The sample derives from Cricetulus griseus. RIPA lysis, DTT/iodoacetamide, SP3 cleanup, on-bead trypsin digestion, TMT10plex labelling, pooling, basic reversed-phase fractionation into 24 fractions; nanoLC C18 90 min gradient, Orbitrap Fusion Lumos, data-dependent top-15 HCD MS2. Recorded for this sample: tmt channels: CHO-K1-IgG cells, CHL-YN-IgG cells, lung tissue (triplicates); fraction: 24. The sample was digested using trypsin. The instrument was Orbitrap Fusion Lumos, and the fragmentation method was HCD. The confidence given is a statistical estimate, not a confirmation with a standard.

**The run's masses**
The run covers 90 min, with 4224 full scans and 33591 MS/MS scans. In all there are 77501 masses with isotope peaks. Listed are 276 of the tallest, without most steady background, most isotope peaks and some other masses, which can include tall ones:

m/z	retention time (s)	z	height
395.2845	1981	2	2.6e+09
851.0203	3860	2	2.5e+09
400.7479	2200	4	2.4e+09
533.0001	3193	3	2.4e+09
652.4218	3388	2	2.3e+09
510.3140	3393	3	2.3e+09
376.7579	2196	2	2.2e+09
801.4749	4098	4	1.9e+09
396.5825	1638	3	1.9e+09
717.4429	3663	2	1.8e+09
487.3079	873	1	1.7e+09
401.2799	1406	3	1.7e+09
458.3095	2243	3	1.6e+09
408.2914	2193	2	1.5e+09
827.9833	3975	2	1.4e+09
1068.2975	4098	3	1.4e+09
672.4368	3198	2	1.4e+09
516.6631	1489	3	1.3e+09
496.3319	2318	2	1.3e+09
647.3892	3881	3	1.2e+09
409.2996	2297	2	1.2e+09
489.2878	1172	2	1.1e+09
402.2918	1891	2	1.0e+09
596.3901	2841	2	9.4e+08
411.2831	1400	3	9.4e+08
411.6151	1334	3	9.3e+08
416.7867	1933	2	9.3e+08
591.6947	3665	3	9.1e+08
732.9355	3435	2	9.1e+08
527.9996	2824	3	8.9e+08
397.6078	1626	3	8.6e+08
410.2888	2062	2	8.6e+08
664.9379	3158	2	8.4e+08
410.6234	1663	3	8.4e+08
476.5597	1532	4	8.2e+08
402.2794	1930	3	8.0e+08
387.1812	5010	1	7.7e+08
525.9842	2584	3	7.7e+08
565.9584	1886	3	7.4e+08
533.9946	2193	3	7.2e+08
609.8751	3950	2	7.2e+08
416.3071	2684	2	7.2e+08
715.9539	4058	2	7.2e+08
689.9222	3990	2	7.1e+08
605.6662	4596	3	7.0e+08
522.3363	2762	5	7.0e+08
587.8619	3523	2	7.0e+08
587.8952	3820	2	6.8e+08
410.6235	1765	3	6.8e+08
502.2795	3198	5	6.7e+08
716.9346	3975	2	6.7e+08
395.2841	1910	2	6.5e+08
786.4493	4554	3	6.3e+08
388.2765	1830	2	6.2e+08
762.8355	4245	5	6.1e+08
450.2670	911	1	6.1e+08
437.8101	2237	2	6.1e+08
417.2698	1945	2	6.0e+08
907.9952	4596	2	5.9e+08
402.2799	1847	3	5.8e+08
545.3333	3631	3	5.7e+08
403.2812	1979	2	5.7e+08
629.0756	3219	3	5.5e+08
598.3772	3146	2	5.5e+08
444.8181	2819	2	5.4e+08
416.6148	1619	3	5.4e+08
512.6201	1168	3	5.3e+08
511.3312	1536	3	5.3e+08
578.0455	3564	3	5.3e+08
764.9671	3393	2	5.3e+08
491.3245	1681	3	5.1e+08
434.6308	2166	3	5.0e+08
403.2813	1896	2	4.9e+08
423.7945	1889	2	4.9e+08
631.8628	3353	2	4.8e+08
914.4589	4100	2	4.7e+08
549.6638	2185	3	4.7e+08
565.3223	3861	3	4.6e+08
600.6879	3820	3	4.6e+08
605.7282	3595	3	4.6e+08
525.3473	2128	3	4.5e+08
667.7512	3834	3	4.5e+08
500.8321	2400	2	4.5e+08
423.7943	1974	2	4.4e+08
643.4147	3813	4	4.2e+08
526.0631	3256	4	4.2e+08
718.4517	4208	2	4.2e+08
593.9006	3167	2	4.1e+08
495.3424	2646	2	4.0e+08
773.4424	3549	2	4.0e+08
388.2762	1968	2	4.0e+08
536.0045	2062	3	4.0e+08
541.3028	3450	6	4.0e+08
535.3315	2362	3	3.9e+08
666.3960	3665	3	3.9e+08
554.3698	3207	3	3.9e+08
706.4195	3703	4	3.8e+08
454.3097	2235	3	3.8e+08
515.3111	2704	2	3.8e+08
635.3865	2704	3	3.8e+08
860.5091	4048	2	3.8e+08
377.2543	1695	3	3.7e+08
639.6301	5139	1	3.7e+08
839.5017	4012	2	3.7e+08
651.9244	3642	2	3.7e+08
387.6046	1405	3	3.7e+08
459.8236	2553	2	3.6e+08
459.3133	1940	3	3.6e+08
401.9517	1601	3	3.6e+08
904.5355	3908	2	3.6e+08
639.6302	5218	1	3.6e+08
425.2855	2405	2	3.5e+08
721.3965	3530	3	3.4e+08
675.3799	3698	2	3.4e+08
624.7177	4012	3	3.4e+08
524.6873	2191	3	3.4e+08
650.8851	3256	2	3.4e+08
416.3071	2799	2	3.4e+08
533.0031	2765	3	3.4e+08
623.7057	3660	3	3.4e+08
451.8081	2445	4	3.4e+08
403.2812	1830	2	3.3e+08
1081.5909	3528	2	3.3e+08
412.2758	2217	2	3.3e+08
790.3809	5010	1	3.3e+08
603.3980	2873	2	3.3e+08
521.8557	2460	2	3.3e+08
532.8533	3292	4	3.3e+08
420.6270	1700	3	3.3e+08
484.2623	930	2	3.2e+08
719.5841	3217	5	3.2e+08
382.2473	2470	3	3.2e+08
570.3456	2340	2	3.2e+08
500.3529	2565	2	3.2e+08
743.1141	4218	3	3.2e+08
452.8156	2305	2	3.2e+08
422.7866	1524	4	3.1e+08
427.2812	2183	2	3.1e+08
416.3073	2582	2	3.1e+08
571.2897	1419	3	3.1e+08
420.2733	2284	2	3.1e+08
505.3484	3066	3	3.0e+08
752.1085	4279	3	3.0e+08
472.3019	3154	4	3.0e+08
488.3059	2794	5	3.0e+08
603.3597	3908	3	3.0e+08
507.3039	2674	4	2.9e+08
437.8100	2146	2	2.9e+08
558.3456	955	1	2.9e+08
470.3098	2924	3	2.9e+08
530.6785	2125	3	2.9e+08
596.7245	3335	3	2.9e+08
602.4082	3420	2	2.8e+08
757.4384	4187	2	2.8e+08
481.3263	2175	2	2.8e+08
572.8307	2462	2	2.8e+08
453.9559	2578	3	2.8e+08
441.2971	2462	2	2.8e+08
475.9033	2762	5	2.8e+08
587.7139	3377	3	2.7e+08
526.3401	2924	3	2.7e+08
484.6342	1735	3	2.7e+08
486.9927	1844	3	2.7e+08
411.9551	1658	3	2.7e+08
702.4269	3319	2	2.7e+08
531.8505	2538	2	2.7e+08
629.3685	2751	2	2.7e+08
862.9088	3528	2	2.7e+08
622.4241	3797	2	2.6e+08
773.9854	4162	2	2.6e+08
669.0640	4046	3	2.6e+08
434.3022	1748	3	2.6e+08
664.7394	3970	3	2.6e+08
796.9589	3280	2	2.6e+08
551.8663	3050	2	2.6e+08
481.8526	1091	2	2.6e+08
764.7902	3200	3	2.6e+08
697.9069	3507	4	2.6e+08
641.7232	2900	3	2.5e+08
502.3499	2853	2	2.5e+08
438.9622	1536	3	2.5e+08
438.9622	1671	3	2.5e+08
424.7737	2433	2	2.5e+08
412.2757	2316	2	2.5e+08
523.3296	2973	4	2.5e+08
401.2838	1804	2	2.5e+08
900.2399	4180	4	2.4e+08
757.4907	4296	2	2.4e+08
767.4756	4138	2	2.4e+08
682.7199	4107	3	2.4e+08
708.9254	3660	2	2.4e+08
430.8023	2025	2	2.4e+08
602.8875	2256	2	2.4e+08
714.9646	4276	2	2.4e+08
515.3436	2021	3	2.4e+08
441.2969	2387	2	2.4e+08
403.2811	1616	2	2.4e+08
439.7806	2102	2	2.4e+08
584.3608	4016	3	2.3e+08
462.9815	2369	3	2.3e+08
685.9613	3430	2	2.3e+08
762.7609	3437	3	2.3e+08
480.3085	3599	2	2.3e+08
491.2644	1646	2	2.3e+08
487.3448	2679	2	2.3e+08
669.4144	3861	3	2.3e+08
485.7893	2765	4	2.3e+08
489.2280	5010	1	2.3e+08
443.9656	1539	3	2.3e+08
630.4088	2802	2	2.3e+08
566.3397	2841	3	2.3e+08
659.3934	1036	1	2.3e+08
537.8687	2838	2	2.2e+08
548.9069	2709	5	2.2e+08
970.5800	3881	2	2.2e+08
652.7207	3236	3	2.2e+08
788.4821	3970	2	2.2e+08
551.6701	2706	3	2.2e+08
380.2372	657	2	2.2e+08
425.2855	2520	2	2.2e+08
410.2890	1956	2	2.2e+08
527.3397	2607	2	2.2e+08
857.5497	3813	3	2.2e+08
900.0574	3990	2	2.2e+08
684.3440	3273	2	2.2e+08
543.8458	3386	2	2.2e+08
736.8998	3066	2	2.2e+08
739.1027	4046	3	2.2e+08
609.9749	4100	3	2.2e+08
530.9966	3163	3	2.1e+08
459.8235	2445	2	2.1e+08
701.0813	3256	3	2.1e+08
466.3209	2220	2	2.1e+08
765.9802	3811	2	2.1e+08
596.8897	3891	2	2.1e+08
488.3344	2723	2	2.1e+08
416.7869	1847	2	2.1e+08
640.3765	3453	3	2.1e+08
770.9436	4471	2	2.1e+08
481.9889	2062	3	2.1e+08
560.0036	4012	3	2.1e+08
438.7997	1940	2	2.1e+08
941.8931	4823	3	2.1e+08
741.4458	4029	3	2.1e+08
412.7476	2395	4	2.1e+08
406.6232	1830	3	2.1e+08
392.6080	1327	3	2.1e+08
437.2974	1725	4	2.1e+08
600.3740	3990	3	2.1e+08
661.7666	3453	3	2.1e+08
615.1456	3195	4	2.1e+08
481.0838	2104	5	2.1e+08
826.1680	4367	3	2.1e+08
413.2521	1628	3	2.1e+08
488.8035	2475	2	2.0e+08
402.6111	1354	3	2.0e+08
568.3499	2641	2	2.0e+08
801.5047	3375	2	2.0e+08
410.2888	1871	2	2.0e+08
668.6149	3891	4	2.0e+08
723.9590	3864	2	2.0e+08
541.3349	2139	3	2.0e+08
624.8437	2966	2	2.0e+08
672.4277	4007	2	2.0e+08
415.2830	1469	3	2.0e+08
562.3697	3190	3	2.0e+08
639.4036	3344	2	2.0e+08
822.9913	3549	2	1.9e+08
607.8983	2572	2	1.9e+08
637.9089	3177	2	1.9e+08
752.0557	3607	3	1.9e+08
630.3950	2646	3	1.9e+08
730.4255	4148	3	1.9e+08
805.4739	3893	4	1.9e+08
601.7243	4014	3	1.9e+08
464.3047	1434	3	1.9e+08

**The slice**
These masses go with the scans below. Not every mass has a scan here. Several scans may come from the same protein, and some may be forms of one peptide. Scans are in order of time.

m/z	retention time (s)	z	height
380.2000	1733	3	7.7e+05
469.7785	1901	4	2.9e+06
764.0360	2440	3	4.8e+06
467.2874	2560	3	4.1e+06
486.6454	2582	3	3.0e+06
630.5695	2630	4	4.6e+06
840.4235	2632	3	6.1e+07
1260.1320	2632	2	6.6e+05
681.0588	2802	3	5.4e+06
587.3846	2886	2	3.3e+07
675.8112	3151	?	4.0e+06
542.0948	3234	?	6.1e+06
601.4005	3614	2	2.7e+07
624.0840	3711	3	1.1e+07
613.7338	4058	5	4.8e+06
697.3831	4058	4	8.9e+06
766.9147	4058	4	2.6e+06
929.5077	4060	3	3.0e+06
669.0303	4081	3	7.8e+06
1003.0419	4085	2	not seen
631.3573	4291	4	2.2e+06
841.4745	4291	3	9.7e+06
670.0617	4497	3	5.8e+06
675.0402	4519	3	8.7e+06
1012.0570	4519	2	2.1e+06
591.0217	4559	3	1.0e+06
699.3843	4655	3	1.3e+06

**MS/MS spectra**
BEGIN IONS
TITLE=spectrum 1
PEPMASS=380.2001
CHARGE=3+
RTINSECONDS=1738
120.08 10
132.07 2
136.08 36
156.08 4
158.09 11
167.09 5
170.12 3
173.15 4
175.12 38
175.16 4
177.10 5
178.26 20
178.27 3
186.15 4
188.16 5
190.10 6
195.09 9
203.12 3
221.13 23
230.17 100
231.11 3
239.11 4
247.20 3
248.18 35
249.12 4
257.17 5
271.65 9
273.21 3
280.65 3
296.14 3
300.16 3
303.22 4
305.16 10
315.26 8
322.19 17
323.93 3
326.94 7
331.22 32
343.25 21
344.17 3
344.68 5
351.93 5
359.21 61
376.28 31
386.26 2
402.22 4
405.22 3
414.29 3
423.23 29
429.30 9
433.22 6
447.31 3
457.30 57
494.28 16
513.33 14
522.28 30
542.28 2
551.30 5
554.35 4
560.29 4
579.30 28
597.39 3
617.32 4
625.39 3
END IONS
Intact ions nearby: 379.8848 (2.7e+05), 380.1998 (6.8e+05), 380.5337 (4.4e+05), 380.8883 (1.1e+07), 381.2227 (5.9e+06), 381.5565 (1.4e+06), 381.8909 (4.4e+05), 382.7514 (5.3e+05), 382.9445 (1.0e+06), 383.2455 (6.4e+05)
Proposed sequence: (+229.16)-EYGHTFR (very high)
Protein: Small ribosomal subunit protein mS39 (Ptcd3, A0A8C2LV87)
What each peak is:
120.08  immonium F
136.08  immonium Y
158.09  y1-NH3
167.09  internal-GH-CO
175.12  y1
195.09  internal-GH
203.12  y3-H2O++
221.13  internal-TF-CO
230.17  whole tag
231.11  internal-TF-H2O
239.11  internal-HT
249.12  internal-TF
271.65  y4-H2O++
280.65  y4++
296.14  internal-GHT
300.16  y5-H2O++
305.16  y2-NH3
322.19  y2
331.22  a1
359.21  b1
405.22  y3-H2O
423.23  y3
494.28  a2
522.28  b2
542.28  y4-H2O
551.30  a3
560.29  y4
579.30  b3
617.32  y5

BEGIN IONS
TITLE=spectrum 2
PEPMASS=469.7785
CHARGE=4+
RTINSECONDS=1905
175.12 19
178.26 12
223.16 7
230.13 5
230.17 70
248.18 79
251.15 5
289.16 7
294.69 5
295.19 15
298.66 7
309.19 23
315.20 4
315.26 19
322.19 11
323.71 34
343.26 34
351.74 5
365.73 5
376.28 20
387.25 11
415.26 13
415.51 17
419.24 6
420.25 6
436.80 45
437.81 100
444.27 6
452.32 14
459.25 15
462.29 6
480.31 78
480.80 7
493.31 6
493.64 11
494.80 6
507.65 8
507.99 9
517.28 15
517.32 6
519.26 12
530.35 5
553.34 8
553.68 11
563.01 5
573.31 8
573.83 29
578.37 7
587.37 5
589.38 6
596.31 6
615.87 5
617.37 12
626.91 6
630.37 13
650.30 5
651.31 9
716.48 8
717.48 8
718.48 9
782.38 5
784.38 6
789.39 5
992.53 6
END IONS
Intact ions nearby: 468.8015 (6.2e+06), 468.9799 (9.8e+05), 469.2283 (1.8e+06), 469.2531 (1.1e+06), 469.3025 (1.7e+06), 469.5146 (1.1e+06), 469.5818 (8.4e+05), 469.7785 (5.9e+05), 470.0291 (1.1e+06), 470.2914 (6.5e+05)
Proposed sequence: (+229.16)-IHHLLNTGDNRK(+229.16) (very high)
Protein: Small ribosomal subunit protein mS39 (Ptcd3, A0A8C2LV87)
What each peak is:
230.17  whole tag
309.19  b3++
315.20  y3-NH3++
315.26  a1
323.71  y3++
343.26  b1
365.73  b4++
376.28  y1
452.32  a2
480.31  b2
517.28  y7++
573.83  y8++
589.38  a3
617.37  b3
630.37  y9++

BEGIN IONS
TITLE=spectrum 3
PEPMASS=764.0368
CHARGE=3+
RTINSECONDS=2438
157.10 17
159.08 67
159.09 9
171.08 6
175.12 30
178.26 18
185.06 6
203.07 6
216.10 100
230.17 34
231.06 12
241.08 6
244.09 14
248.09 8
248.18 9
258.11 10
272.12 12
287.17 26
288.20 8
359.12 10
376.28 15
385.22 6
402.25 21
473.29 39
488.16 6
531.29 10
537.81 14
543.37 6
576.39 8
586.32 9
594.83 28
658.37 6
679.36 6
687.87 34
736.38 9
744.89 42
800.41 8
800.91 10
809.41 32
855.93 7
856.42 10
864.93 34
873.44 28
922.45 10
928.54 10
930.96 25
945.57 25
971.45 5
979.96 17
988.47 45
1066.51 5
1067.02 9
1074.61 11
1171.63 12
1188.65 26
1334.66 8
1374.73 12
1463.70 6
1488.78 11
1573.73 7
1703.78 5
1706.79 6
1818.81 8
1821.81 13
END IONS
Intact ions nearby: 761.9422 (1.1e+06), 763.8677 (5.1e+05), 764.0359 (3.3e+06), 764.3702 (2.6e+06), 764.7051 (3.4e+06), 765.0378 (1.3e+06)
Proposed sequence: SAGVDDQENWNEGK(+229.16)ENIR (very high)
Protein: Cytosol aminopeptidase (Lap3, A0A098KXE1)
What each peak is:
157.10  internal-GV
159.08  b2
159.09  immonium W
175.12  y1
203.07  internal-DD-CO
216.10  b3
230.17  whole tag
231.06  internal-DD
244.09  internal-DQ
258.11  internal-QE
272.12  internal-GVD
288.20  y2
359.12  internal-DDQ
385.22  y3-NH3
402.25  y3
473.29  y6++
488.16  internal-DDQE
531.29  y4
537.81  y7++
586.32  y8-NH3++
594.83  y8++
658.37  internal-NEGK(+229.16)
679.36  y9-NH3++
687.87  y9++
736.38  y10-NH3++
744.89  y10++
800.41  y11-H2O++
800.91  y11-NH3++
809.41  y11++
864.93  y12-NH3++
873.44  y12++
922.45  y13-NH3++
928.54  y6-NH3
930.96  y13++
945.57  y6
979.96  y14-NH3++
988.47  y14++
1066.51  y16++
1067.02  y16++ iso1
1074.61  y7
1171.63  y8-NH3
1188.65  y8
1374.73  y9
1488.78  y10

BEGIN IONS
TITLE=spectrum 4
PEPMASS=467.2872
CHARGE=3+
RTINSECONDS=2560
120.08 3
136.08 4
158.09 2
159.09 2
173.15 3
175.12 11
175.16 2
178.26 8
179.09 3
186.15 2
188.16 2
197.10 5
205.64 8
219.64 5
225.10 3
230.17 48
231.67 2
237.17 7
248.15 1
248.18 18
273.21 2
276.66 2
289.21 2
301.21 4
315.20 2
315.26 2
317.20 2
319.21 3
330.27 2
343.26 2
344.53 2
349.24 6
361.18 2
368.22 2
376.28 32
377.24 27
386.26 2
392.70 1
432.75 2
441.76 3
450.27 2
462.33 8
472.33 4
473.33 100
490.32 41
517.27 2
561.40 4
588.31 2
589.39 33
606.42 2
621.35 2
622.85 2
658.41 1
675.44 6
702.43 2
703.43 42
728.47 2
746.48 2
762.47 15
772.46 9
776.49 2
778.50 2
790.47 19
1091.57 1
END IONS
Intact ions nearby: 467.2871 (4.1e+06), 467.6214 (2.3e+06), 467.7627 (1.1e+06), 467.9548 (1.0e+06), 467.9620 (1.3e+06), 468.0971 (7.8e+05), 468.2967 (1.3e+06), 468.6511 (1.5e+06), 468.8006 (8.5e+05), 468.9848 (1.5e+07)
Proposed sequence: (+229.16)-FIVNSHPK(+229.16) (very high)
Protein: Small ribosomal subunit protein mS39 (Ptcd3, A0A8C2LV87)
What each peak is:
120.08  immonium F
197.10  internal-SH-CO
225.10  internal-SH
230.17  whole tag
237.17  y2++
349.24  a1
376.28  y1
377.24  b1
462.33  a2
473.33  y2
490.32  b2
561.40  a3
589.39  b3
675.44  a4
703.43  b4
762.47  a5
772.46  b5-H2O
790.47  b5

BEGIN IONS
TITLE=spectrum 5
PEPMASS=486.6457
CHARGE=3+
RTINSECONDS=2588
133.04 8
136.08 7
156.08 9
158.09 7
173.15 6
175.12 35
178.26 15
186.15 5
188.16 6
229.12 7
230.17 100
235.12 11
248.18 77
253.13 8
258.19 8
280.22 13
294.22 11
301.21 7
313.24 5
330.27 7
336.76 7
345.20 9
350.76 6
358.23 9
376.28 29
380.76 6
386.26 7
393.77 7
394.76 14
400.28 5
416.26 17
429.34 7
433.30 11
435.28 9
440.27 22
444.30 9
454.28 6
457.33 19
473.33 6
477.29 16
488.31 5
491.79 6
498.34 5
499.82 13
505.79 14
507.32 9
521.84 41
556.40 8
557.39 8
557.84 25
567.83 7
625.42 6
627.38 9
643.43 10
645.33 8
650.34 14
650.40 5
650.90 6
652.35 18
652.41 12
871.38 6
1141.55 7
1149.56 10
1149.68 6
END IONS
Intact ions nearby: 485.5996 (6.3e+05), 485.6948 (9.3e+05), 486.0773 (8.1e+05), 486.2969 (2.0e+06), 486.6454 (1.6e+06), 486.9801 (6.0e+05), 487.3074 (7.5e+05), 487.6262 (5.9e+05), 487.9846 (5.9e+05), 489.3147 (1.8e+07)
Proposed sequence: (+229.16)-K(+229.16)LIGGDLQR (moderate)
Protein: Small ribosomal subunit protein mS39 (Ptcd3, A0A8C2LV87), if the peptide is right
What each peak is:
158.09  y1-NH3
175.12  y1
230.17  whole tag
294.22  b1++
350.76  b2++
416.26  y3
521.84  b6++
645.33  y6

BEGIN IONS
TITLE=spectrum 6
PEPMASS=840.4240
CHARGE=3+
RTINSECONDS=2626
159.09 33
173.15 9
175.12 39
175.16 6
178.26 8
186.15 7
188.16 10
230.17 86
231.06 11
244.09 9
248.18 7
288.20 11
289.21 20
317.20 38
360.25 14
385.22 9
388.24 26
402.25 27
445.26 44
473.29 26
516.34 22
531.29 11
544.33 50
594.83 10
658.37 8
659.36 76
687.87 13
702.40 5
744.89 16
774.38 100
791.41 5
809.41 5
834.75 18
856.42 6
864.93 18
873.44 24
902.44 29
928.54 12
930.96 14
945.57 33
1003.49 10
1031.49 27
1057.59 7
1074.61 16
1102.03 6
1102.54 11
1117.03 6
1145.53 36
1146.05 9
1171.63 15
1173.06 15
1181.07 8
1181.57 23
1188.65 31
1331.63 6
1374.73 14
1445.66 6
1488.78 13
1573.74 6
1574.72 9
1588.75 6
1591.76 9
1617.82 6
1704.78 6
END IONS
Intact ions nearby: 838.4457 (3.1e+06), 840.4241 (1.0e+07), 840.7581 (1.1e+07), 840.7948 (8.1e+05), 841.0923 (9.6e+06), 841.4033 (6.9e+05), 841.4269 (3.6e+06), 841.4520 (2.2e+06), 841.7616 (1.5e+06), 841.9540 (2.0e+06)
Compared with scan 3, this peptide measures about 229.16 Da heavier. Recurring here: that scan's y8++, y9, y9++, y10, y10++, y11++, y12++ and y13++. Shifted by that mass: that scan's b2 to 388.24, b3 to 445.26.
Proposed sequence: (+229.16)-SAGVDDQENWNEGK(+229.16)ENIR (very high)
Protein: Cytosol aminopeptidase (Lap3, A0A098KXE1)
What each peak is:
159.09  immonium W
175.12  y1
230.17  whole tag
231.06  internal-DD
244.09  internal-DQ
288.20  y2
289.21  a1
317.20  b1
360.25  a2
385.22  y3-NH3
388.24  b2
402.25  y3
445.26  b3
473.29  y6++
516.34  a4
531.29  y4
544.33  b4
594.83  y8++
658.37  internal-NEGK(+229.16)
659.36  b5
687.87  y9++
744.89  y10++
774.38  b6
809.41  y11++
834.75  precursor-NH3+++
864.93  y12-NH3++
873.44  y12++
902.44  b7
928.54  y6-NH3
930.96  y13++
945.57  y6
1003.49  a8
1031.49  b8
1057.59  y7-NH3
1074.61  y7
1102.03  y17++
1102.54  y17++ iso1
1145.53  b9
1171.63  y8-NH3
1188.65  y8
1374.73  y9
1445.66  b11
1488.78  y10
1617.82  y11

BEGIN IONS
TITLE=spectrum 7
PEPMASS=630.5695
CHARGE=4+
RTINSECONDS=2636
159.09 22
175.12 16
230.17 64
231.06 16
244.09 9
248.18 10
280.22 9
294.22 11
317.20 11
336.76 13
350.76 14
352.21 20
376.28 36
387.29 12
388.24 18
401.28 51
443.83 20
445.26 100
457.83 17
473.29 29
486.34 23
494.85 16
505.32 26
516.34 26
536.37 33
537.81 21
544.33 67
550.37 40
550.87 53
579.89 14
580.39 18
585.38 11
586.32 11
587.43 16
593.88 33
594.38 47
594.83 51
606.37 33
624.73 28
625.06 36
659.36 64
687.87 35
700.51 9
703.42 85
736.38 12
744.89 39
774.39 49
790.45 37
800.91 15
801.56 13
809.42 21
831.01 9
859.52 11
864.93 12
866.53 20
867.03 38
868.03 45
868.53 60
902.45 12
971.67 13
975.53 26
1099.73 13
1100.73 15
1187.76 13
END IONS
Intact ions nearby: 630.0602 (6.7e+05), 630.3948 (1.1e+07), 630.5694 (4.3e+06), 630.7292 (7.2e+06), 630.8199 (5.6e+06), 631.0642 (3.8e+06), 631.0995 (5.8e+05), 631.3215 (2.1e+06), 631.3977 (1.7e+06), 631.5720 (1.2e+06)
The same neutral mass as scan 6, at another charge and at about the same time. The peaks in common include that scan's b6, b7, y1, y6++, y8++, y9++, y10++ and y11++.
Proposed sequence: (+229.16)-SAGVDDQENWNEGK(+229.16)ENIR (very high)
Protein: Cytosol aminopeptidase (Lap3, A0A098KXE1)
What each peak is:
159.09  immonium W
175.12  y1
230.17  whole tag
317.20  b1
388.24  b2
445.26  b3
473.29  y6++
516.34  a4
537.81  y7++
544.33  b4
586.32  y8-NH3++
594.83  y8++
659.36  b5
687.87  y9++
736.38  y10-NH3++
744.89  y10++
774.39  b6
800.91  y11-NH3++
809.42  y11++
864.93  y12-NH3++
902.45  b7
Probable co-eluting peptide: (+229.16)-K(+229.16)ITIGQSPTEK(+229.16) (3+, m/z 630.39): y1 376.28, y2 505.32, y3 606.37, b2 700.51, y4 703.42, y5 790.45, b3 801.56, b5 971.67, y7 975.53, b6 1099.73

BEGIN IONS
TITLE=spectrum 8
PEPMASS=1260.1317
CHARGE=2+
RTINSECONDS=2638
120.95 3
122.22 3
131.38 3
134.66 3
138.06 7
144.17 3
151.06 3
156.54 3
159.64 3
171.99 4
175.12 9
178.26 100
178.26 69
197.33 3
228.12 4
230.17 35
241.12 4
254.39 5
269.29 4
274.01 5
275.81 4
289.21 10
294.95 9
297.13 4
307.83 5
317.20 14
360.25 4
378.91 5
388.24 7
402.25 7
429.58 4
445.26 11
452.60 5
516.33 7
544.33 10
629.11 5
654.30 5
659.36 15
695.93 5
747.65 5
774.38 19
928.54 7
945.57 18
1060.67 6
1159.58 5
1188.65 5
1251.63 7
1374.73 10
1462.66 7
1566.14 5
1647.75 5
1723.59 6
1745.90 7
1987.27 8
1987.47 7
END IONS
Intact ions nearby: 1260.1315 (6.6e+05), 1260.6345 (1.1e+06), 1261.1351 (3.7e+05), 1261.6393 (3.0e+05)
Same neutral mass as scan 7, in a different charge state and at about the same time. Recurring here: scan 7's b1, b2, b3, b4, b5, b6 and y1.
Proposed sequence: (+229.16)-SAGVDDQENWNEGK(+229.16)ENIR (very high)
Protein: Cytosol aminopeptidase (Lap3, A0A098KXE1)
What each peak is:
175.12  y1
230.17  whole tag
289.21  a1
317.20  b1
360.25  a2
388.24  b2
402.25  y3
445.26  b3
516.33  a4
544.33  b4
659.36  b5
774.38  b6
928.54  y6-NH3
945.57  y6
1188.65  y8
1251.63  precursor-NH3++
1374.73  y9

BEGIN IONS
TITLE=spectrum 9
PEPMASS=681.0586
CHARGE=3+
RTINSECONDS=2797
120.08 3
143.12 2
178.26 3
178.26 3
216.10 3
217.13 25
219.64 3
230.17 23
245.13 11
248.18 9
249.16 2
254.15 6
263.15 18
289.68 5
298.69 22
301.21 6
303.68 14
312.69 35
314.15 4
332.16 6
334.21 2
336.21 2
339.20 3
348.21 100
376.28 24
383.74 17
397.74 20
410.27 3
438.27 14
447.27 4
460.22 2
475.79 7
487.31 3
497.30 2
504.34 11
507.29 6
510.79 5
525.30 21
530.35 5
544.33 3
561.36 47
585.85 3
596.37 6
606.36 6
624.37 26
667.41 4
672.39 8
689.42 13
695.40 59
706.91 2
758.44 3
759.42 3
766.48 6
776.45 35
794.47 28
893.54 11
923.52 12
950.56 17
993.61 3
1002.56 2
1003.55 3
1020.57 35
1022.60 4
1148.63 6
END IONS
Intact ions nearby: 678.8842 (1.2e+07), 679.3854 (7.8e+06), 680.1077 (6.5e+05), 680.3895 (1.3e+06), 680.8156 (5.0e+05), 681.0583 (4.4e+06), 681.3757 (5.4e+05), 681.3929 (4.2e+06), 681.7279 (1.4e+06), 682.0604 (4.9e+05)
Proposed sequence: (+229.16)-AHSVAVVGAPFSQGQK(+229.16) (very high)
Protein: Arginase (Arg2, A0A061I0U3)
What each peak is:
120.08  immonium F
216.10  internal-SQ
217.13  internal-PF-CO
219.64  b2++
230.17  whole tag
245.13  internal-PF
254.15  b3-H2O++
263.15  b3++
301.21  b1
303.68  b4-H2O++
312.69  b4++
314.15  internal-PFS-H2O
332.16  internal-PFS
339.20  b5-H2O++
348.21  b5++
376.28  y1
397.74  b6++
410.27  a2
438.27  b2
447.27  b7++
460.22  internal-PFSQ
475.79  b8++
487.31  y2-NH3
497.30  a3
504.34  y2
507.29  b3-H2O
510.79  y7++
525.30  b3
544.33  y3-NH3
561.36  y3
596.37  a4
606.36  b4-H2O
624.37  b4
667.41  a5
672.39  y4-NH3
689.42  y4
695.40  b5
758.44  y5-H2O
759.42  y5-NH3
766.48  a6
776.45  y5
794.47  b6
893.54  b7
923.52  y6
950.56  b8
1002.56  y7-H2O
1003.55  y7-NH3
1020.57  y7
1148.63  y9

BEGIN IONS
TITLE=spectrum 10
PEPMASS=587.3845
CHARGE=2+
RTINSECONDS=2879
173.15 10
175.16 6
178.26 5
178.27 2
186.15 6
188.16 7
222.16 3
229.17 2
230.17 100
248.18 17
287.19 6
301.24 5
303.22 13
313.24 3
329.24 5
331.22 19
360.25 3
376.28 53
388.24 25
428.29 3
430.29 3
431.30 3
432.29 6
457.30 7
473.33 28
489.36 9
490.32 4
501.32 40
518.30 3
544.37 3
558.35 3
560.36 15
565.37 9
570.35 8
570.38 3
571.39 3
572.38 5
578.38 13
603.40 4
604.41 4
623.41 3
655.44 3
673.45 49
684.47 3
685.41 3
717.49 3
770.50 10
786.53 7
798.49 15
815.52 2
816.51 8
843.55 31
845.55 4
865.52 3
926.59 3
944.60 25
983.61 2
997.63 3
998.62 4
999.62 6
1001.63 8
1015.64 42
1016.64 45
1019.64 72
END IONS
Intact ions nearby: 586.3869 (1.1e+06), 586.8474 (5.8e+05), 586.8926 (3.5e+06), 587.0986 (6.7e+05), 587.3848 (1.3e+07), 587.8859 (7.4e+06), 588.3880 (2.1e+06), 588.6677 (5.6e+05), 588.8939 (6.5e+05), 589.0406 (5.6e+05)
Proposed sequence: (+229.16)-TGLSPLK(+229.16) (high)
Protein: CDGSH iron sulfur domain 3 (Cisd3, G3H5V7)
What each peak is:
230.17  whole tag
303.22  a1
331.22  b1
360.25  a2
376.28  y1
388.24  b2
473.33  a3
489.36  y2
501.32  b3
570.35  b4-H2O
578.38  precursor-H2O++
655.44  y4-H2O
673.45  y4
685.41  b5
770.50  a6
786.53  y5
798.49  b6
843.55  y6

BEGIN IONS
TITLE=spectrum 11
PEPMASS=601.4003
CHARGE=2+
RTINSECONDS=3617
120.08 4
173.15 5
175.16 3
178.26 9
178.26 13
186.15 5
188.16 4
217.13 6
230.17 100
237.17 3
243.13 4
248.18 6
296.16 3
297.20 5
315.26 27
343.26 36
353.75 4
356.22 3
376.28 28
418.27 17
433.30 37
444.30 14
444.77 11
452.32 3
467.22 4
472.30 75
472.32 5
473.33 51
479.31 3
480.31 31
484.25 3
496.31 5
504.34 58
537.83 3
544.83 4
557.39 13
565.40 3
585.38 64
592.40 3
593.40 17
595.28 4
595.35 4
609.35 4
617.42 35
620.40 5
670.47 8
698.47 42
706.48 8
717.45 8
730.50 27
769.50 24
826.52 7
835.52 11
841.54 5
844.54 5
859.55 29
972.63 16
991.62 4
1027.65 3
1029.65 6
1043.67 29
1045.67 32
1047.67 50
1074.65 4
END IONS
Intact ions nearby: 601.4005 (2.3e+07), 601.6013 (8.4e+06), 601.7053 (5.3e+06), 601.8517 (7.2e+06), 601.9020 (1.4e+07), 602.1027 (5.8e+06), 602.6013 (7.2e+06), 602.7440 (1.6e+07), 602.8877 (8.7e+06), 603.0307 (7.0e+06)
Proposed sequence: (+229.16)-LELIAGK(+229.16) (moderate); else (+229.16)-IELLAGK(+229.16) (very low)
I/L variants: identical fragment masses.
Protein: CDGSH iron sulfur domain 3 (Cisd3, G3H5V7)
What each peak is (best match):
230.17  whole tag
243.13  internal-EL
315.26  a1
343.26  b1
356.22  internal-ELI
376.28  y1
433.30  y2
444.30  a2
472.30  b2
504.34  y3
557.39  a3
585.38  b3
592.40  precursor-H2O++
617.42  y4
670.47  a4
698.47  b4
730.50  y5
769.50  b5
826.52  b6
841.54  y6-H2O
859.55  y6
Probable co-eluting peptide: (+229.16)-LHIIEVGTPPTGNQPFPK(+229.16) (4+, m/z 601.60): y2 473.33, b2 480.31, b3 593.40, y3 620.40, b4 706.48, y4 717.45, b5 835.52, b7 991.62

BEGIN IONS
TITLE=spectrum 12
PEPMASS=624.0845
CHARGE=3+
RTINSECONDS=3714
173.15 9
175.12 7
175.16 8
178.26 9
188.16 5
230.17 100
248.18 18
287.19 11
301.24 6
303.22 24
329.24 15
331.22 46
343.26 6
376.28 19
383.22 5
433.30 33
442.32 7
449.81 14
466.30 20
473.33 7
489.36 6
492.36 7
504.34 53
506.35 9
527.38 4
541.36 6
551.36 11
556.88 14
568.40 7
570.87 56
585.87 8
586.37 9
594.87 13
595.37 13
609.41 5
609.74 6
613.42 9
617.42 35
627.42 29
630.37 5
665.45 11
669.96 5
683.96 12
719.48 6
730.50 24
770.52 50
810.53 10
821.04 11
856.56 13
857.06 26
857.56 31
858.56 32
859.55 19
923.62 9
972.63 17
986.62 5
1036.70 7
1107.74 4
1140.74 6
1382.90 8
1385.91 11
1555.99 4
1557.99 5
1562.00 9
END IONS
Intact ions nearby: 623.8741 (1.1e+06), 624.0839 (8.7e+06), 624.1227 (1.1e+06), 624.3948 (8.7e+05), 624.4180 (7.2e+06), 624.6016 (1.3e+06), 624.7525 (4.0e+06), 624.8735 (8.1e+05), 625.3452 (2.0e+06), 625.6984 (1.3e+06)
Proposed sequence: (+229.16)-TPIK(+229.16)LELIAGK(+229.16) (very high)
Protein: CDGSH iron sulfur domain 3 (Cisd3, G3H5V7)
What each peak is:
230.17  whole tag
303.22  a1
331.22  b1
376.28  y1
433.30  y2
449.81  b4++
504.34  y3
506.35  b5++
541.36  b3
568.40  internal-PIK(+229.16)
570.87  b6++
617.42  y4
627.42  b7++
665.45  y8++
683.96  b8++
719.48  b9++
730.50  y5
770.52  y10++
810.53  internal-PIK(+229.16)LE
859.55  y6
923.62  internal-PIK(+229.16)LEL
972.63  y7
1140.74  b6

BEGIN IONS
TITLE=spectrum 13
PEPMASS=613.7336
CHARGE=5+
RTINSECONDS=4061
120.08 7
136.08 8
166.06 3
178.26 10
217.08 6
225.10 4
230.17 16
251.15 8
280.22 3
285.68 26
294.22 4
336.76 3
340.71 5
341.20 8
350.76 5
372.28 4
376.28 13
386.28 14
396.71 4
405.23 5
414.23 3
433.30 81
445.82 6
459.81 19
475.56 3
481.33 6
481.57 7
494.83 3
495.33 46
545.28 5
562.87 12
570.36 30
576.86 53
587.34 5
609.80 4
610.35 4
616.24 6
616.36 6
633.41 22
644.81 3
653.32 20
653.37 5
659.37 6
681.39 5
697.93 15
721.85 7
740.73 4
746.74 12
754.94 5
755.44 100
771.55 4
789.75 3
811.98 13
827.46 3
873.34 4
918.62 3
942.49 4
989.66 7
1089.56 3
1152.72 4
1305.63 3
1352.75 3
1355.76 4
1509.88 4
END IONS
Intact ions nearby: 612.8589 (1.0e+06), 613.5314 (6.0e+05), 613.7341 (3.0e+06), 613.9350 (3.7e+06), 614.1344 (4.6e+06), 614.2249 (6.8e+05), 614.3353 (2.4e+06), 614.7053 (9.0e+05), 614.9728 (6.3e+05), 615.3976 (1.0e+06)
Proposed sequence: (+229.16)-K(+229.16)LAFAYLEDLHSEFDEQHGK(+229.16) (very high)
Protein: Vesicle-trafficking protein SEC22b (Sec22b, O08595)
What each peak is:
120.08  immonium F
136.08  immonium Y
217.08  internal-SE
225.10  internal-HS
230.17  whole tag
251.15  internal-LH
285.68  y3++
294.22  b1++
341.20  y4-NH3++
350.76  b2++
376.28  y1
386.28  b3++
405.23  y5-H2O++
414.23  y5++
433.30  y2
459.81  b4++
481.57  y10+++
495.33  b5++
545.28  y7++
570.36  y3
576.86  b6++
587.34  b11+++
609.80  y8++
616.36  b12+++
633.41  b7++
644.81  y9-NH3++
653.32  y9++
659.37  b13+++
681.39  y4-NH3
697.93  b8++
721.85  y10++
746.74  b15+++
755.44  b9++
771.55  b3
789.75  b16+++
811.98  b10++
827.46  y5
918.62  b4
942.49  y6
989.66  b5
1089.56  y7
1152.72  b6
1305.63  y9
1509.88  b9

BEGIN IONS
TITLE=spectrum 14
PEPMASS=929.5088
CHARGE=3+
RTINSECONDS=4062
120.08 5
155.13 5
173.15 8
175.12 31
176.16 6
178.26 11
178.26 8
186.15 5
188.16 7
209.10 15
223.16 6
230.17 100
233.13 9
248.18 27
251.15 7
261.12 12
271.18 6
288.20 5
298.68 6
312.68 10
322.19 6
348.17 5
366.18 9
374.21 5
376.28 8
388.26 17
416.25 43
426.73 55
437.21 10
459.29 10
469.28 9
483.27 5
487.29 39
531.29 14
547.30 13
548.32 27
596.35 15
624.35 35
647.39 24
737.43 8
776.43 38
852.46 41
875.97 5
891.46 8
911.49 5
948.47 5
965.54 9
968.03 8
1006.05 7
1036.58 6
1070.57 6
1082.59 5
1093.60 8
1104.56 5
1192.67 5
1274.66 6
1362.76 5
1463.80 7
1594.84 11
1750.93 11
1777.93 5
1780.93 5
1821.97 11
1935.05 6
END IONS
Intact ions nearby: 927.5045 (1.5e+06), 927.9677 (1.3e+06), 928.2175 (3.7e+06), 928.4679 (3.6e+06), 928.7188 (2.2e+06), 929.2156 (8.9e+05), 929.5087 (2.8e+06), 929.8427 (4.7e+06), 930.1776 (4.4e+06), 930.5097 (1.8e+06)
Proposed sequence: (+229.16)-WAHLDIAGVMTNK(+229.16)DEVPYLR (very high)
Protein: Cytosol aminopeptidase (Lap3, A0A098KXE1)
What each peak is:
175.12  y1
209.10  internal-AH
223.16  internal-HL-CO
230.17  whole tag
233.13  internal-PY-CO
251.15  internal-HL
261.12  internal-PY
271.18  y2-NH3
288.20  y2
312.68  b3++
322.19  internal-AHL
366.18  internal-HLD
374.21  internal-PYL
388.26  a1
416.25  b1
426.73  b5++
437.21  internal-AHLD
459.29  a2
469.28  b2-H2O
483.27  b6++
487.29  b2
531.29  y4-NH3
547.30  b8++
548.32  y4
596.35  a3
624.35  b3
647.39  y5
737.43  b4
776.43  y6
852.46  b5
875.97  y13++
891.46  y7
911.49  y14++
965.54  b6
968.03  y15++
1006.05  b14++
1036.58  b7
1070.57  b15++
1093.60  b8
1192.67  b9
1362.76  y9
1463.80  y10
1594.84  y11
1750.93  y13
1821.97  y14
1935.05  y15

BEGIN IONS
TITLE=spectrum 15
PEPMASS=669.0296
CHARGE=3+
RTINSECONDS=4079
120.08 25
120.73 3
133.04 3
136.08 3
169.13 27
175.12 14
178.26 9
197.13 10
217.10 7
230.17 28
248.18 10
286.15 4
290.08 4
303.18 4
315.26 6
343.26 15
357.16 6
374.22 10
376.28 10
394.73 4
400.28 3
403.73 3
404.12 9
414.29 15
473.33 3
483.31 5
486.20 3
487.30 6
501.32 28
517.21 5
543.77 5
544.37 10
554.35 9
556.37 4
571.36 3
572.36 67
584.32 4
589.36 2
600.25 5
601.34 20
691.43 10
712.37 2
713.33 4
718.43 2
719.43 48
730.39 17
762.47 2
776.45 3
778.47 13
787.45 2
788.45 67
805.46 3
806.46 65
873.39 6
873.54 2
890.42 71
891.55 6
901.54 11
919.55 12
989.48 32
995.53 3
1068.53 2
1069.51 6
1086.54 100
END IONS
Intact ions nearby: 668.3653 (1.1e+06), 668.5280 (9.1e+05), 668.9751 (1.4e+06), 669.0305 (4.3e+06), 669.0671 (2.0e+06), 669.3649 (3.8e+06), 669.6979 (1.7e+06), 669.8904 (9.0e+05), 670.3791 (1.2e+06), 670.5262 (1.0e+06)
Proposed sequence: (+229.16)-LASAFSLPVC(+57.02)ENLAQR (very high)
Protein: Small ribosomal subunit protein mS39 (Ptcd3, A0A8C2LV87)
What each peak is:
120.08  immonium F
133.04  immonium C(cam)
169.13  internal-PV-CO
175.12  y1
197.13  internal-PV
230.17  whole tag
286.15  y2-NH3
290.08  internal-C(+57.02)E
303.18  y2
315.26  a1
343.26  b1
357.16  internal-PVC(+57.02)
374.22  y3
404.12  internal-C(+57.02)EN
414.29  b2
473.33  a3
483.31  b3-H2O
486.20  internal-PVC(+57.02)E
487.30  y4
501.32  b3
517.21  internal-C(+57.02)ENL
543.77  y9++
544.37  a4
554.35  b4-H2O
572.36  b4
584.32  y5-NH3
600.25  internal-PVC(+57.02)EN
601.34  y5
691.43  a5
712.37  y6-H2O
713.33  internal-PVC(+57.02)ENL
719.43  b5
730.39  y6
778.47  a6
788.45  b6-H2O
806.46  b6
873.39  y7-NH3
890.42  y7
891.55  a7
901.54  b7-H2O
919.55  b7
989.48  y8
1068.53  y9-H2O
1069.51  y9-NH3
1086.54  y9

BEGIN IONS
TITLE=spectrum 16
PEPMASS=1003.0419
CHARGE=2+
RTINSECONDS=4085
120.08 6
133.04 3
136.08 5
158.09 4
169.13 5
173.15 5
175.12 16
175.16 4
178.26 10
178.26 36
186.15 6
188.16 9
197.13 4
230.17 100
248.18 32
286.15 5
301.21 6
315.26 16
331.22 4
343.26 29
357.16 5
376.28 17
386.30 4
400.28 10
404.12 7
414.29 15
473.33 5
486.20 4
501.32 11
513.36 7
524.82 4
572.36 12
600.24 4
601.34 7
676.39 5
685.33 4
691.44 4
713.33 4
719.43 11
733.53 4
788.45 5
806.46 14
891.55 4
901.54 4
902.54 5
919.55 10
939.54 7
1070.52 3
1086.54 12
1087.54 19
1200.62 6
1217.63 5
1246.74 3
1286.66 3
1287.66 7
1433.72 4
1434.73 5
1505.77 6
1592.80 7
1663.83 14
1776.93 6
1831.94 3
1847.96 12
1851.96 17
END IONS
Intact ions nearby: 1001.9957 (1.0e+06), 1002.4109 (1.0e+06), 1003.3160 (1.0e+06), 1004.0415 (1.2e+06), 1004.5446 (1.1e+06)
Same neutral mass as scan 15, at another charge and at about the same time. Shared peaks include scan 15's b3, b4, b5, b6, b7, y1, y5 and y9.
Proposed sequence: (+229.16)-LASAFSLPVC(+57.02)ENLAQR (very high)
Protein: Small ribosomal subunit protein mS39 (Ptcd3, A0A8C2LV87)
What each peak is:
120.08  immonium F
133.04  immonium C(cam)
158.09  y1-NH3
175.12  y1
230.17  whole tag
286.15  y2-NH3
315.26  a1
343.26  b1
357.16  internal-PVC(+57.02)
386.30  a2
404.12  internal-C(+57.02)EN
414.29  b2
473.33  a3
486.20  internal-PVC(+57.02)E
501.32  b3
572.36  b4
600.24  internal-PVC(+57.02)EN
601.34  y5
691.44  a5
713.33  internal-PVC(+57.02)ENL
719.43  b5
788.45  b6-H2O
806.46  b6
891.55  a7
901.54  b7-H2O
919.55  b7
1086.54  y9
1286.66  y11
1433.72  y12
1434.73  y12 iso1

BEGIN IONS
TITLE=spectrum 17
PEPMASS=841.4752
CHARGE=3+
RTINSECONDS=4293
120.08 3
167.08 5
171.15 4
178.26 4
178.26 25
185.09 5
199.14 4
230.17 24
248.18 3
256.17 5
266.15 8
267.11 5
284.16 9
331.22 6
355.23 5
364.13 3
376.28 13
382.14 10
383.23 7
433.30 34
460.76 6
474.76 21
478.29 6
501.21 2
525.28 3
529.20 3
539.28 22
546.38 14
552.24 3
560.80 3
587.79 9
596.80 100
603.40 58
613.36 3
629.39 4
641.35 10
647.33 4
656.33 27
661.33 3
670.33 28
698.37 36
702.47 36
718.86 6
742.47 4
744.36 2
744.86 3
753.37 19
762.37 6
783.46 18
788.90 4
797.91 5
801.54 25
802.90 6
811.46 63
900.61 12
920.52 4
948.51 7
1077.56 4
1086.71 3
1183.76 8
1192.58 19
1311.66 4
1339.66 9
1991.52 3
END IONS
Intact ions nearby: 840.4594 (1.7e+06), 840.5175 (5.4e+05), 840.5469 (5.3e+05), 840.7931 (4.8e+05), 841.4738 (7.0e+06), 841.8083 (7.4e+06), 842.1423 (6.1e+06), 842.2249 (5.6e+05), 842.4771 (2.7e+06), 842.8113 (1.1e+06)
Proposed sequence: (+229.16)-TFYGLHEDFPSVVVVGLGK(+229.16) (very high)
Protein: Cytosol aminopeptidase (Lap3, A0A098KXE1)
What each peak is:
120.08  immonium F
167.08  internal-PS-H2O
171.15  internal-VV-CO
185.09  internal-PS
199.14  internal-VV
230.17  whole tag
256.17  internal-VVG
266.15  internal-PSV-H2O
267.11  internal-HE
284.16  internal-PSV
331.22  b1
355.23  internal-VVVG
364.13  internal-HED-H2O
376.28  y1
382.14  internal-HED
383.23  internal-PSVV
433.30  y2
474.76  b6++
478.29  b2
529.20  internal-HEDF
539.28  b7++
546.38  y3
587.79  b8-H2O++
596.80  b8++
603.40  y4
613.36  a3
641.35  b3
661.33  b9-H2O++
670.33  b9++
698.37  b4
702.47  y5
718.86  b10++
753.37  b11-H2O++
762.37  b11++
783.46  a5
801.54  y6
802.90  b12-H2O++
811.46  b5
900.61  y7
920.52  a6
948.51  b6
1077.56  b7
1086.71  y9
1183.76  y10
1192.58  b8
1311.66  a9
1339.66  b9

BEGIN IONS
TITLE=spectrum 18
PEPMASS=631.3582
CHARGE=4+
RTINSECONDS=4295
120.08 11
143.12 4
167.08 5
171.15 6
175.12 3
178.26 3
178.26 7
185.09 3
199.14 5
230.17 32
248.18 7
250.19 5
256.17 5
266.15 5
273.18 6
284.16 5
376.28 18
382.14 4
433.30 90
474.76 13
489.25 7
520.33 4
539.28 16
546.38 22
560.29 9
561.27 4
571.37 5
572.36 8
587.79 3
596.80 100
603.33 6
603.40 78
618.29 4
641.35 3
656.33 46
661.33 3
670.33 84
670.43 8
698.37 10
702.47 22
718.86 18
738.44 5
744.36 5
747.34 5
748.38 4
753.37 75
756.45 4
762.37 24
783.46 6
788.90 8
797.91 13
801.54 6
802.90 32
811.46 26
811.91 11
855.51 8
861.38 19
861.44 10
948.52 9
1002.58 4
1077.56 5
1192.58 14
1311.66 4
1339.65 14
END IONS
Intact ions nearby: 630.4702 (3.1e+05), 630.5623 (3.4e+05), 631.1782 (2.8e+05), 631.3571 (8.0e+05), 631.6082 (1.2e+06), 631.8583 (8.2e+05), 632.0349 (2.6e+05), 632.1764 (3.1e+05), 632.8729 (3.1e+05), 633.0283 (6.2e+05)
Same neutral mass as scan 17, in a different charge state and at about the same time. Recurring here: scan 17's b10++, b11++, y1, y2, y3, y4, y5 and y6.
Proposed sequence: (+229.16)-TFYGLHEDFPSVVVVGLGK(+229.16) (very high)
Protein: Cytosol aminopeptidase (Lap3, A0A098KXE1)
What each peak is:
120.08  immonium F
167.08  internal-PS-H2O
171.15  internal-VV-CO
185.09  internal-PS
199.14  internal-VV
230.17  whole tag
256.17  internal-VVG
266.15  internal-PSV-H2O
284.16  internal-PSV
376.28  y1
382.14  internal-HED
433.30  y2
474.76  b6++
539.28  b7++
546.38  y3
587.79  b8-H2O++
596.80  b8++
603.40  y4
641.35  b3
661.33  b9-H2O++
670.33  b9++
698.37  b4
702.47  y5
718.86  b10++
753.37  b11-H2O++
762.37  b11++
783.46  a5
801.54  y6
802.90  b12-H2O++
811.46  b5
811.91  b12++
861.44  b13++
948.52  b6
1077.56  b7
1192.58  b8
1311.66  a9
1339.65  b9

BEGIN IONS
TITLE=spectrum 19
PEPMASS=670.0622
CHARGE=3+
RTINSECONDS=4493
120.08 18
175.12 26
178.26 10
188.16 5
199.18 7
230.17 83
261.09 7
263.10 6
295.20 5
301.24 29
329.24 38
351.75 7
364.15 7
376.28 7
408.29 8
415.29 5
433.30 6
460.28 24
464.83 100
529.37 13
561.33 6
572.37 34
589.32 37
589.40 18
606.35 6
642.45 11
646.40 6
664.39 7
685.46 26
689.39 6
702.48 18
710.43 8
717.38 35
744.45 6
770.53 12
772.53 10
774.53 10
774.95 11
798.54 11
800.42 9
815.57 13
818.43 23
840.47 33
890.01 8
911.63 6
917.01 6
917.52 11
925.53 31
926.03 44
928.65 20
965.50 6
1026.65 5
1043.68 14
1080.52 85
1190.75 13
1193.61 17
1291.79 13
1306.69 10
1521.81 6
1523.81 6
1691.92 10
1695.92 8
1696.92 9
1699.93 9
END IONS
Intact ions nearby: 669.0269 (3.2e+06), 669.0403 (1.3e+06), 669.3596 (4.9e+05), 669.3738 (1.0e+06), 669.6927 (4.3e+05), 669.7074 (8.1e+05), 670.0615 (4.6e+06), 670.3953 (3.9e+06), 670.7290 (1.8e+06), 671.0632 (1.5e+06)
Proposed sequence: (+229.16)-VMEQTFDLLIGK(+229.16)R (very high)
Protein: Arginase (Arg2, A0A061I0U3)
What each peak is:
120.08  immonium F
175.12  y1
230.17  whole tag
261.09  internal-ME
263.10  internal-FD
295.20  y3++
301.24  a1
329.24  b1
351.75  y4++
364.15  internal-TFD
408.29  y5++
415.29  internal-GK(+229.16)
460.28  b2
464.83  y6++
561.33  a3
572.37  y3-NH3
589.32  b3
589.40  y3
646.40  y9++
664.39  precursor-NH3+++
685.46  y4-NH3
689.39  a4
702.48  y4
710.43  y10++
717.38  b4
774.95  y11++
798.54  y5-NH3
800.42  b5-H2O
815.57  y5
818.43  b5
840.47  y12++
911.63  y6-NH3
928.65  y6
965.50  b6
1026.65  y7-NH3
1043.68  y7
1080.52  b7
1190.75  y8
1193.61  b8
1291.79  y9
1306.69  b9

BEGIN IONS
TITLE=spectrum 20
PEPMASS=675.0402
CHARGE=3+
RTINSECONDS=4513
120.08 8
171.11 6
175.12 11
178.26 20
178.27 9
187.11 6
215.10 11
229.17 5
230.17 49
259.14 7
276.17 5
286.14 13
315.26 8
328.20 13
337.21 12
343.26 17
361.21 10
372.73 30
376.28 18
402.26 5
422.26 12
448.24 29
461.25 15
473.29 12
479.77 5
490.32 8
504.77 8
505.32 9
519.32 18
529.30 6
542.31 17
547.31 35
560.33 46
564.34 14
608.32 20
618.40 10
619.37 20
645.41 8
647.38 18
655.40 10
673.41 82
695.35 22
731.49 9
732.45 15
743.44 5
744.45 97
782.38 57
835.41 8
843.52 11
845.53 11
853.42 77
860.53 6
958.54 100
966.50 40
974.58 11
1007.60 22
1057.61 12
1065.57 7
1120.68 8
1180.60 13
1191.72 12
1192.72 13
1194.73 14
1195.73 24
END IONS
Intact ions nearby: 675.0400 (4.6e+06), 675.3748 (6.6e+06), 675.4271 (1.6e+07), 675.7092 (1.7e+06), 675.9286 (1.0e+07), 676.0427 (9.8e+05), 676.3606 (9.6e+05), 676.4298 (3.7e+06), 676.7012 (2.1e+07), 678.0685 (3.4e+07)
Proposed sequence: (+229.16)-ATASLAVDVIASSFGQTR (very high)
Protein: Arginase (Arg2, A0A061I0U3)
What each peak is:
120.08  immonium F
171.11  internal-AV
175.12  y1
187.11  internal-VD-CO
215.10  internal-VD
230.17  whole tag
259.14  y2-NH3
276.17  y2
286.14  internal-AVD
402.26  b2
461.25  y4
473.29  b3
542.31  b4-H2O
560.33  b4
608.32  y5
645.41  a5
655.40  b5-H2O
673.41  b5
695.35  y6
744.45  b6
782.38  y7
835.41  y8-H2O
843.52  b7
853.42  y8
958.54  b8
966.50  y9
1057.61  b9
1065.57  y10
1180.60  y11
Probable co-eluting peptide: (+229.16)-LFELLEK(+229.16) (2+, m/z 675.43): y1 376.28, b2 490.32, y2 505.32, y3 618.40, b3 619.37, y4 731.49, b4 732.45, b5 845.53, y5 860.53, b6 974.58, y6 1007.60

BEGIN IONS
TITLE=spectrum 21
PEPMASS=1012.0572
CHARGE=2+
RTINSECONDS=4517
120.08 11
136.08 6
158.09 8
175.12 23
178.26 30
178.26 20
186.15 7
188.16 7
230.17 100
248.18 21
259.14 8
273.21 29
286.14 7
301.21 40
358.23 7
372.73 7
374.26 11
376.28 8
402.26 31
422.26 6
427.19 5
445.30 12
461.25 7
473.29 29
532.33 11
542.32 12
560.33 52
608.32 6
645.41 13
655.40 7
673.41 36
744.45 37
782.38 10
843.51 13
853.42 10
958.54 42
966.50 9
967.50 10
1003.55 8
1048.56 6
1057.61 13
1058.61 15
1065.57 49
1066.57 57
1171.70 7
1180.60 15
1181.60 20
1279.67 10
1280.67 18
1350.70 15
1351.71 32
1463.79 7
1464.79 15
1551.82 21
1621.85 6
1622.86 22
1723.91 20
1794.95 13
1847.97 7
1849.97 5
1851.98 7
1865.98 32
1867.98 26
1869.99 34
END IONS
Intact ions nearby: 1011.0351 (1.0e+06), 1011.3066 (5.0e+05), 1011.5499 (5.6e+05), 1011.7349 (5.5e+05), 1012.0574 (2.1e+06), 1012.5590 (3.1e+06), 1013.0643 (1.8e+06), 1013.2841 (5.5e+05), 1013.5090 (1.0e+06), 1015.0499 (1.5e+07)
The same neutral mass as scan 20, at another charge and at about the same time. Shared peaks include scan 20's y1, y4, y5, y7, y8, y9, y10 and y11.
Proposed sequence: (+229.16)-ATASLAVDVIASSFGQTR (very high)
Protein: Arginase (Arg2, A0A061I0U3)
What each peak is:
120.08  immonium F
158.09  y1-NH3
175.12  y1
230.17  whole tag
259.14  y2-NH3
273.21  a1
286.14  internal-AVD
301.21  b1
374.26  a2
402.26  b2
445.30  a3
461.25  y4
473.29  b3
532.33  a4
542.32  b4-H2O
560.33  b4
608.32  y5
645.41  a5
655.40  b5-H2O
673.41  b5
744.45  b6
782.38  y7
843.51  b7
853.42  y8
958.54  b8
966.50  y9
967.50  y9 iso1
1003.55  precursor-NH3++
1057.61  b9
1058.61  b9 iso1
1065.57  y10
1066.57  y10 iso1
1180.60  y11
1181.60  y11 iso1
1279.67  y12
1350.70  y13
1463.79  y14
1621.85  y16

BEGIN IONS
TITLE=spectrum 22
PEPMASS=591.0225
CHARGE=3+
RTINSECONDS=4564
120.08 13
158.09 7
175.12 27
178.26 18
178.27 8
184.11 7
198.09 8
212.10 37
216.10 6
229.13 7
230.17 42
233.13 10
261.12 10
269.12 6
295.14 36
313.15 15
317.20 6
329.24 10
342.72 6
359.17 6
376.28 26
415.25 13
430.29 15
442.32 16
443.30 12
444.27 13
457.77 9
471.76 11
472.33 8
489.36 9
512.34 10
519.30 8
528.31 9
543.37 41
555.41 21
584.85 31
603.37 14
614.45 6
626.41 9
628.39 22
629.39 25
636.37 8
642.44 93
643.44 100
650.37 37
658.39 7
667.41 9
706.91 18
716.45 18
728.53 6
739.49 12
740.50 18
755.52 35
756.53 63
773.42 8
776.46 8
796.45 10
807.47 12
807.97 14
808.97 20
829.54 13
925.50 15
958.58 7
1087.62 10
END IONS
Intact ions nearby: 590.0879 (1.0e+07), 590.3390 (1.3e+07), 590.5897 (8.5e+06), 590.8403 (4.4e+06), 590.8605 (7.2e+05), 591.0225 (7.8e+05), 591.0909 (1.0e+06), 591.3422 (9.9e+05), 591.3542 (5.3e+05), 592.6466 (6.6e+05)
Proposed sequence: (+229.16)-ANLREEILMLLAR (very high)
Protein: Small ribosomal subunit protein mS39 (Ptcd3, A0A8C2LV87)
What each peak is:
158.09  y1-NH3
175.12  y1
229.13  y2-NH3
230.17  whole tag
342.72  b4++
415.25  b2
471.76  b6++
472.33  y4
519.30  b7-H2O++
528.31  b7++
584.85  b8++
603.37  y5
650.37  b9++
667.41  b4-NH3
706.91  b10++
716.45  y6
796.45  b5-NH3
829.54  y7
925.50  b6-NH3
958.58  y8
1087.62  y9

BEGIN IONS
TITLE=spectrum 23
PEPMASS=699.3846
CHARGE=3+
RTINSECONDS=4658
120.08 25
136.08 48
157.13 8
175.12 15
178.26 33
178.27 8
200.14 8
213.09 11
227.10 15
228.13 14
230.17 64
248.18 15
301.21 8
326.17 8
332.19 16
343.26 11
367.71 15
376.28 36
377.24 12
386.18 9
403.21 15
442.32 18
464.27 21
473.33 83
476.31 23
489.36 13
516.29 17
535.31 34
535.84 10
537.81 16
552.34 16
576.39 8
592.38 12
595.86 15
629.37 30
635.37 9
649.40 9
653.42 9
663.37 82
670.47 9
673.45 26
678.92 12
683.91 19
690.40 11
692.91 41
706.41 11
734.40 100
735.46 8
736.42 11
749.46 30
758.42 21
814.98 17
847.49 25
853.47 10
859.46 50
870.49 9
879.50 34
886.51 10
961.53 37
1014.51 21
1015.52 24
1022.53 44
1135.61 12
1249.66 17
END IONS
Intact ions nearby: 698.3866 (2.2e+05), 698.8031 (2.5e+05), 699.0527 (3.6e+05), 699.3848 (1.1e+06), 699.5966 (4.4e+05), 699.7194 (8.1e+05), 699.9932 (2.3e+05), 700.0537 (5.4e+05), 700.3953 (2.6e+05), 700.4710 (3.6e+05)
Proposed sequence: (+229.16)-AYAQALNLYTELLNNR (very high)
Protein: Small ribosomal subunit protein mS39 (Ptcd3, A0A8C2LV87)
What each peak is:
136.08  immonium Y
175.12  y1
200.14  internal-LN-CO
228.13  internal-LN
230.17  whole tag
301.21  b1
386.18  y3-NH3
403.21  y3
464.27  b2
516.29  y4
535.31  b3
629.37  y5
635.37  a4
663.37  b4
706.41  a5
734.40  b5
758.42  y6
847.49  b6
859.46  y7
961.53  b7
1022.53  y8
1135.61  y9
1249.66  y10

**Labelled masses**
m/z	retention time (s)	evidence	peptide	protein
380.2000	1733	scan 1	(+229.16)-EYGHTFR	Ptcd3
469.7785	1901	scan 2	(+229.16)-IHHLLNTGDNRK(+229.16)	Ptcd3
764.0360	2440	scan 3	SAGVDDQENWNEGK(+229.16)ENIR	Lap3
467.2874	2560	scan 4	(+229.16)-FIVNSHPK(+229.16)	Ptcd3
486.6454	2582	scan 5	(+229.16)-K(+229.16)LIGGDLQR (uncertain)	Ptcd3, if the peptide is right
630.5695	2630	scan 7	(+229.16)-SAGVDDQENWNEGK(+229.16)ENIR	Lap3
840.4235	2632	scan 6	(+229.16)-SAGVDDQENWNEGK(+229.16)ENIR	Lap3
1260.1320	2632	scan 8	(+229.16)-SAGVDDQENWNEGK(+229.16)ENIR	Lap3
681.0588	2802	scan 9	(+229.16)-AHSVAVVGAPFSQGQK(+229.16)	Arg2
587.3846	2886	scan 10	(+229.16)-TGLSPLK(+229.16)	Cisd3
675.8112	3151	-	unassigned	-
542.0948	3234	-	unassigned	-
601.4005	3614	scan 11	(+229.16)-LELIAGK(+229.16) (I or L uncertain)	Cisd3
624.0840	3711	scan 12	(+229.16)-TPIK(+229.16)LELIAGK(+229.16)	Cisd3
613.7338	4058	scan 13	(+229.16)-K(+229.16)LAFAYLEDLHSEFDEQHGK(+229.16)	Sec22b
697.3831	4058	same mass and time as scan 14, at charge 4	(+229.16)-WAHLDIAGVMTNK(+229.16)DEVPYLR	Lap3
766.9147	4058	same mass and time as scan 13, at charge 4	(+229.16)-K(+229.16)LAFAYLEDLHSEFDEQHGK(+229.16)	Sec22b
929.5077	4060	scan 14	(+229.16)-WAHLDIAGVMTNK(+229.16)DEVPYLR	Lap3
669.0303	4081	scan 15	(+229.16)-LASAFSLPVC(+57.02)ENLAQR	Ptcd3
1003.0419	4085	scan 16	(+229.16)-LASAFSLPVC(+57.02)ENLAQR	Ptcd3
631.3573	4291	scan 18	(+229.16)-TFYGLHEDFPSVVVVGLGK(+229.16)	Lap3
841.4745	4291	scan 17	(+229.16)-TFYGLHEDFPSVVVVGLGK(+229.16)	Lap3
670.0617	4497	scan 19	(+229.16)-VMEQTFDLLIGK(+229.16)R	Arg2
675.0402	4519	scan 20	(+229.16)-ATASLAVDVIASSFGQTR	Arg2
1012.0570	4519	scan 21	(+229.16)-ATASLAVDVIASSFGQTR	Arg2
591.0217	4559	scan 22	(+229.16)-ANLREEILMLLAR	Ptcd3
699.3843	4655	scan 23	(+229.16)-AYAQALNLYTELLNNR	Ptcd3

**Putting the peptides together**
- Scans 1, 2, 4, 15, 16, 22 and 23: 6 peptides of Small ribosomal subunit protein mS39 (Ptcd3, A0A8C2LV87). These scans cover residues 119-126, 269-284, 433-444, 516-535 and 631-646 of its 688 residues. Scan 5 may belong here too.
- Scans 3, 6, 7, 8, 14, 17 and 18: 3 peptides of Cytosol aminopeptidase (Lap3, A0A098KXE1). These scans cover residues 85-103, 105-122 and 477-496 of its 519 residues.
- Scans 9, 19, 20 and 21: 3 peptides of Arginase (Arg2, A0A061I0U3). These scans cover residues 23-38, 230-242 and 310-327 of its 354 residues.
- Scans 10, 11 and 12: 3 peptides of CDGSH iron sulfur domain 3 (Cisd3, G3H5V7). These scans cover residues 55-65 and 90-96 of its 137 residues.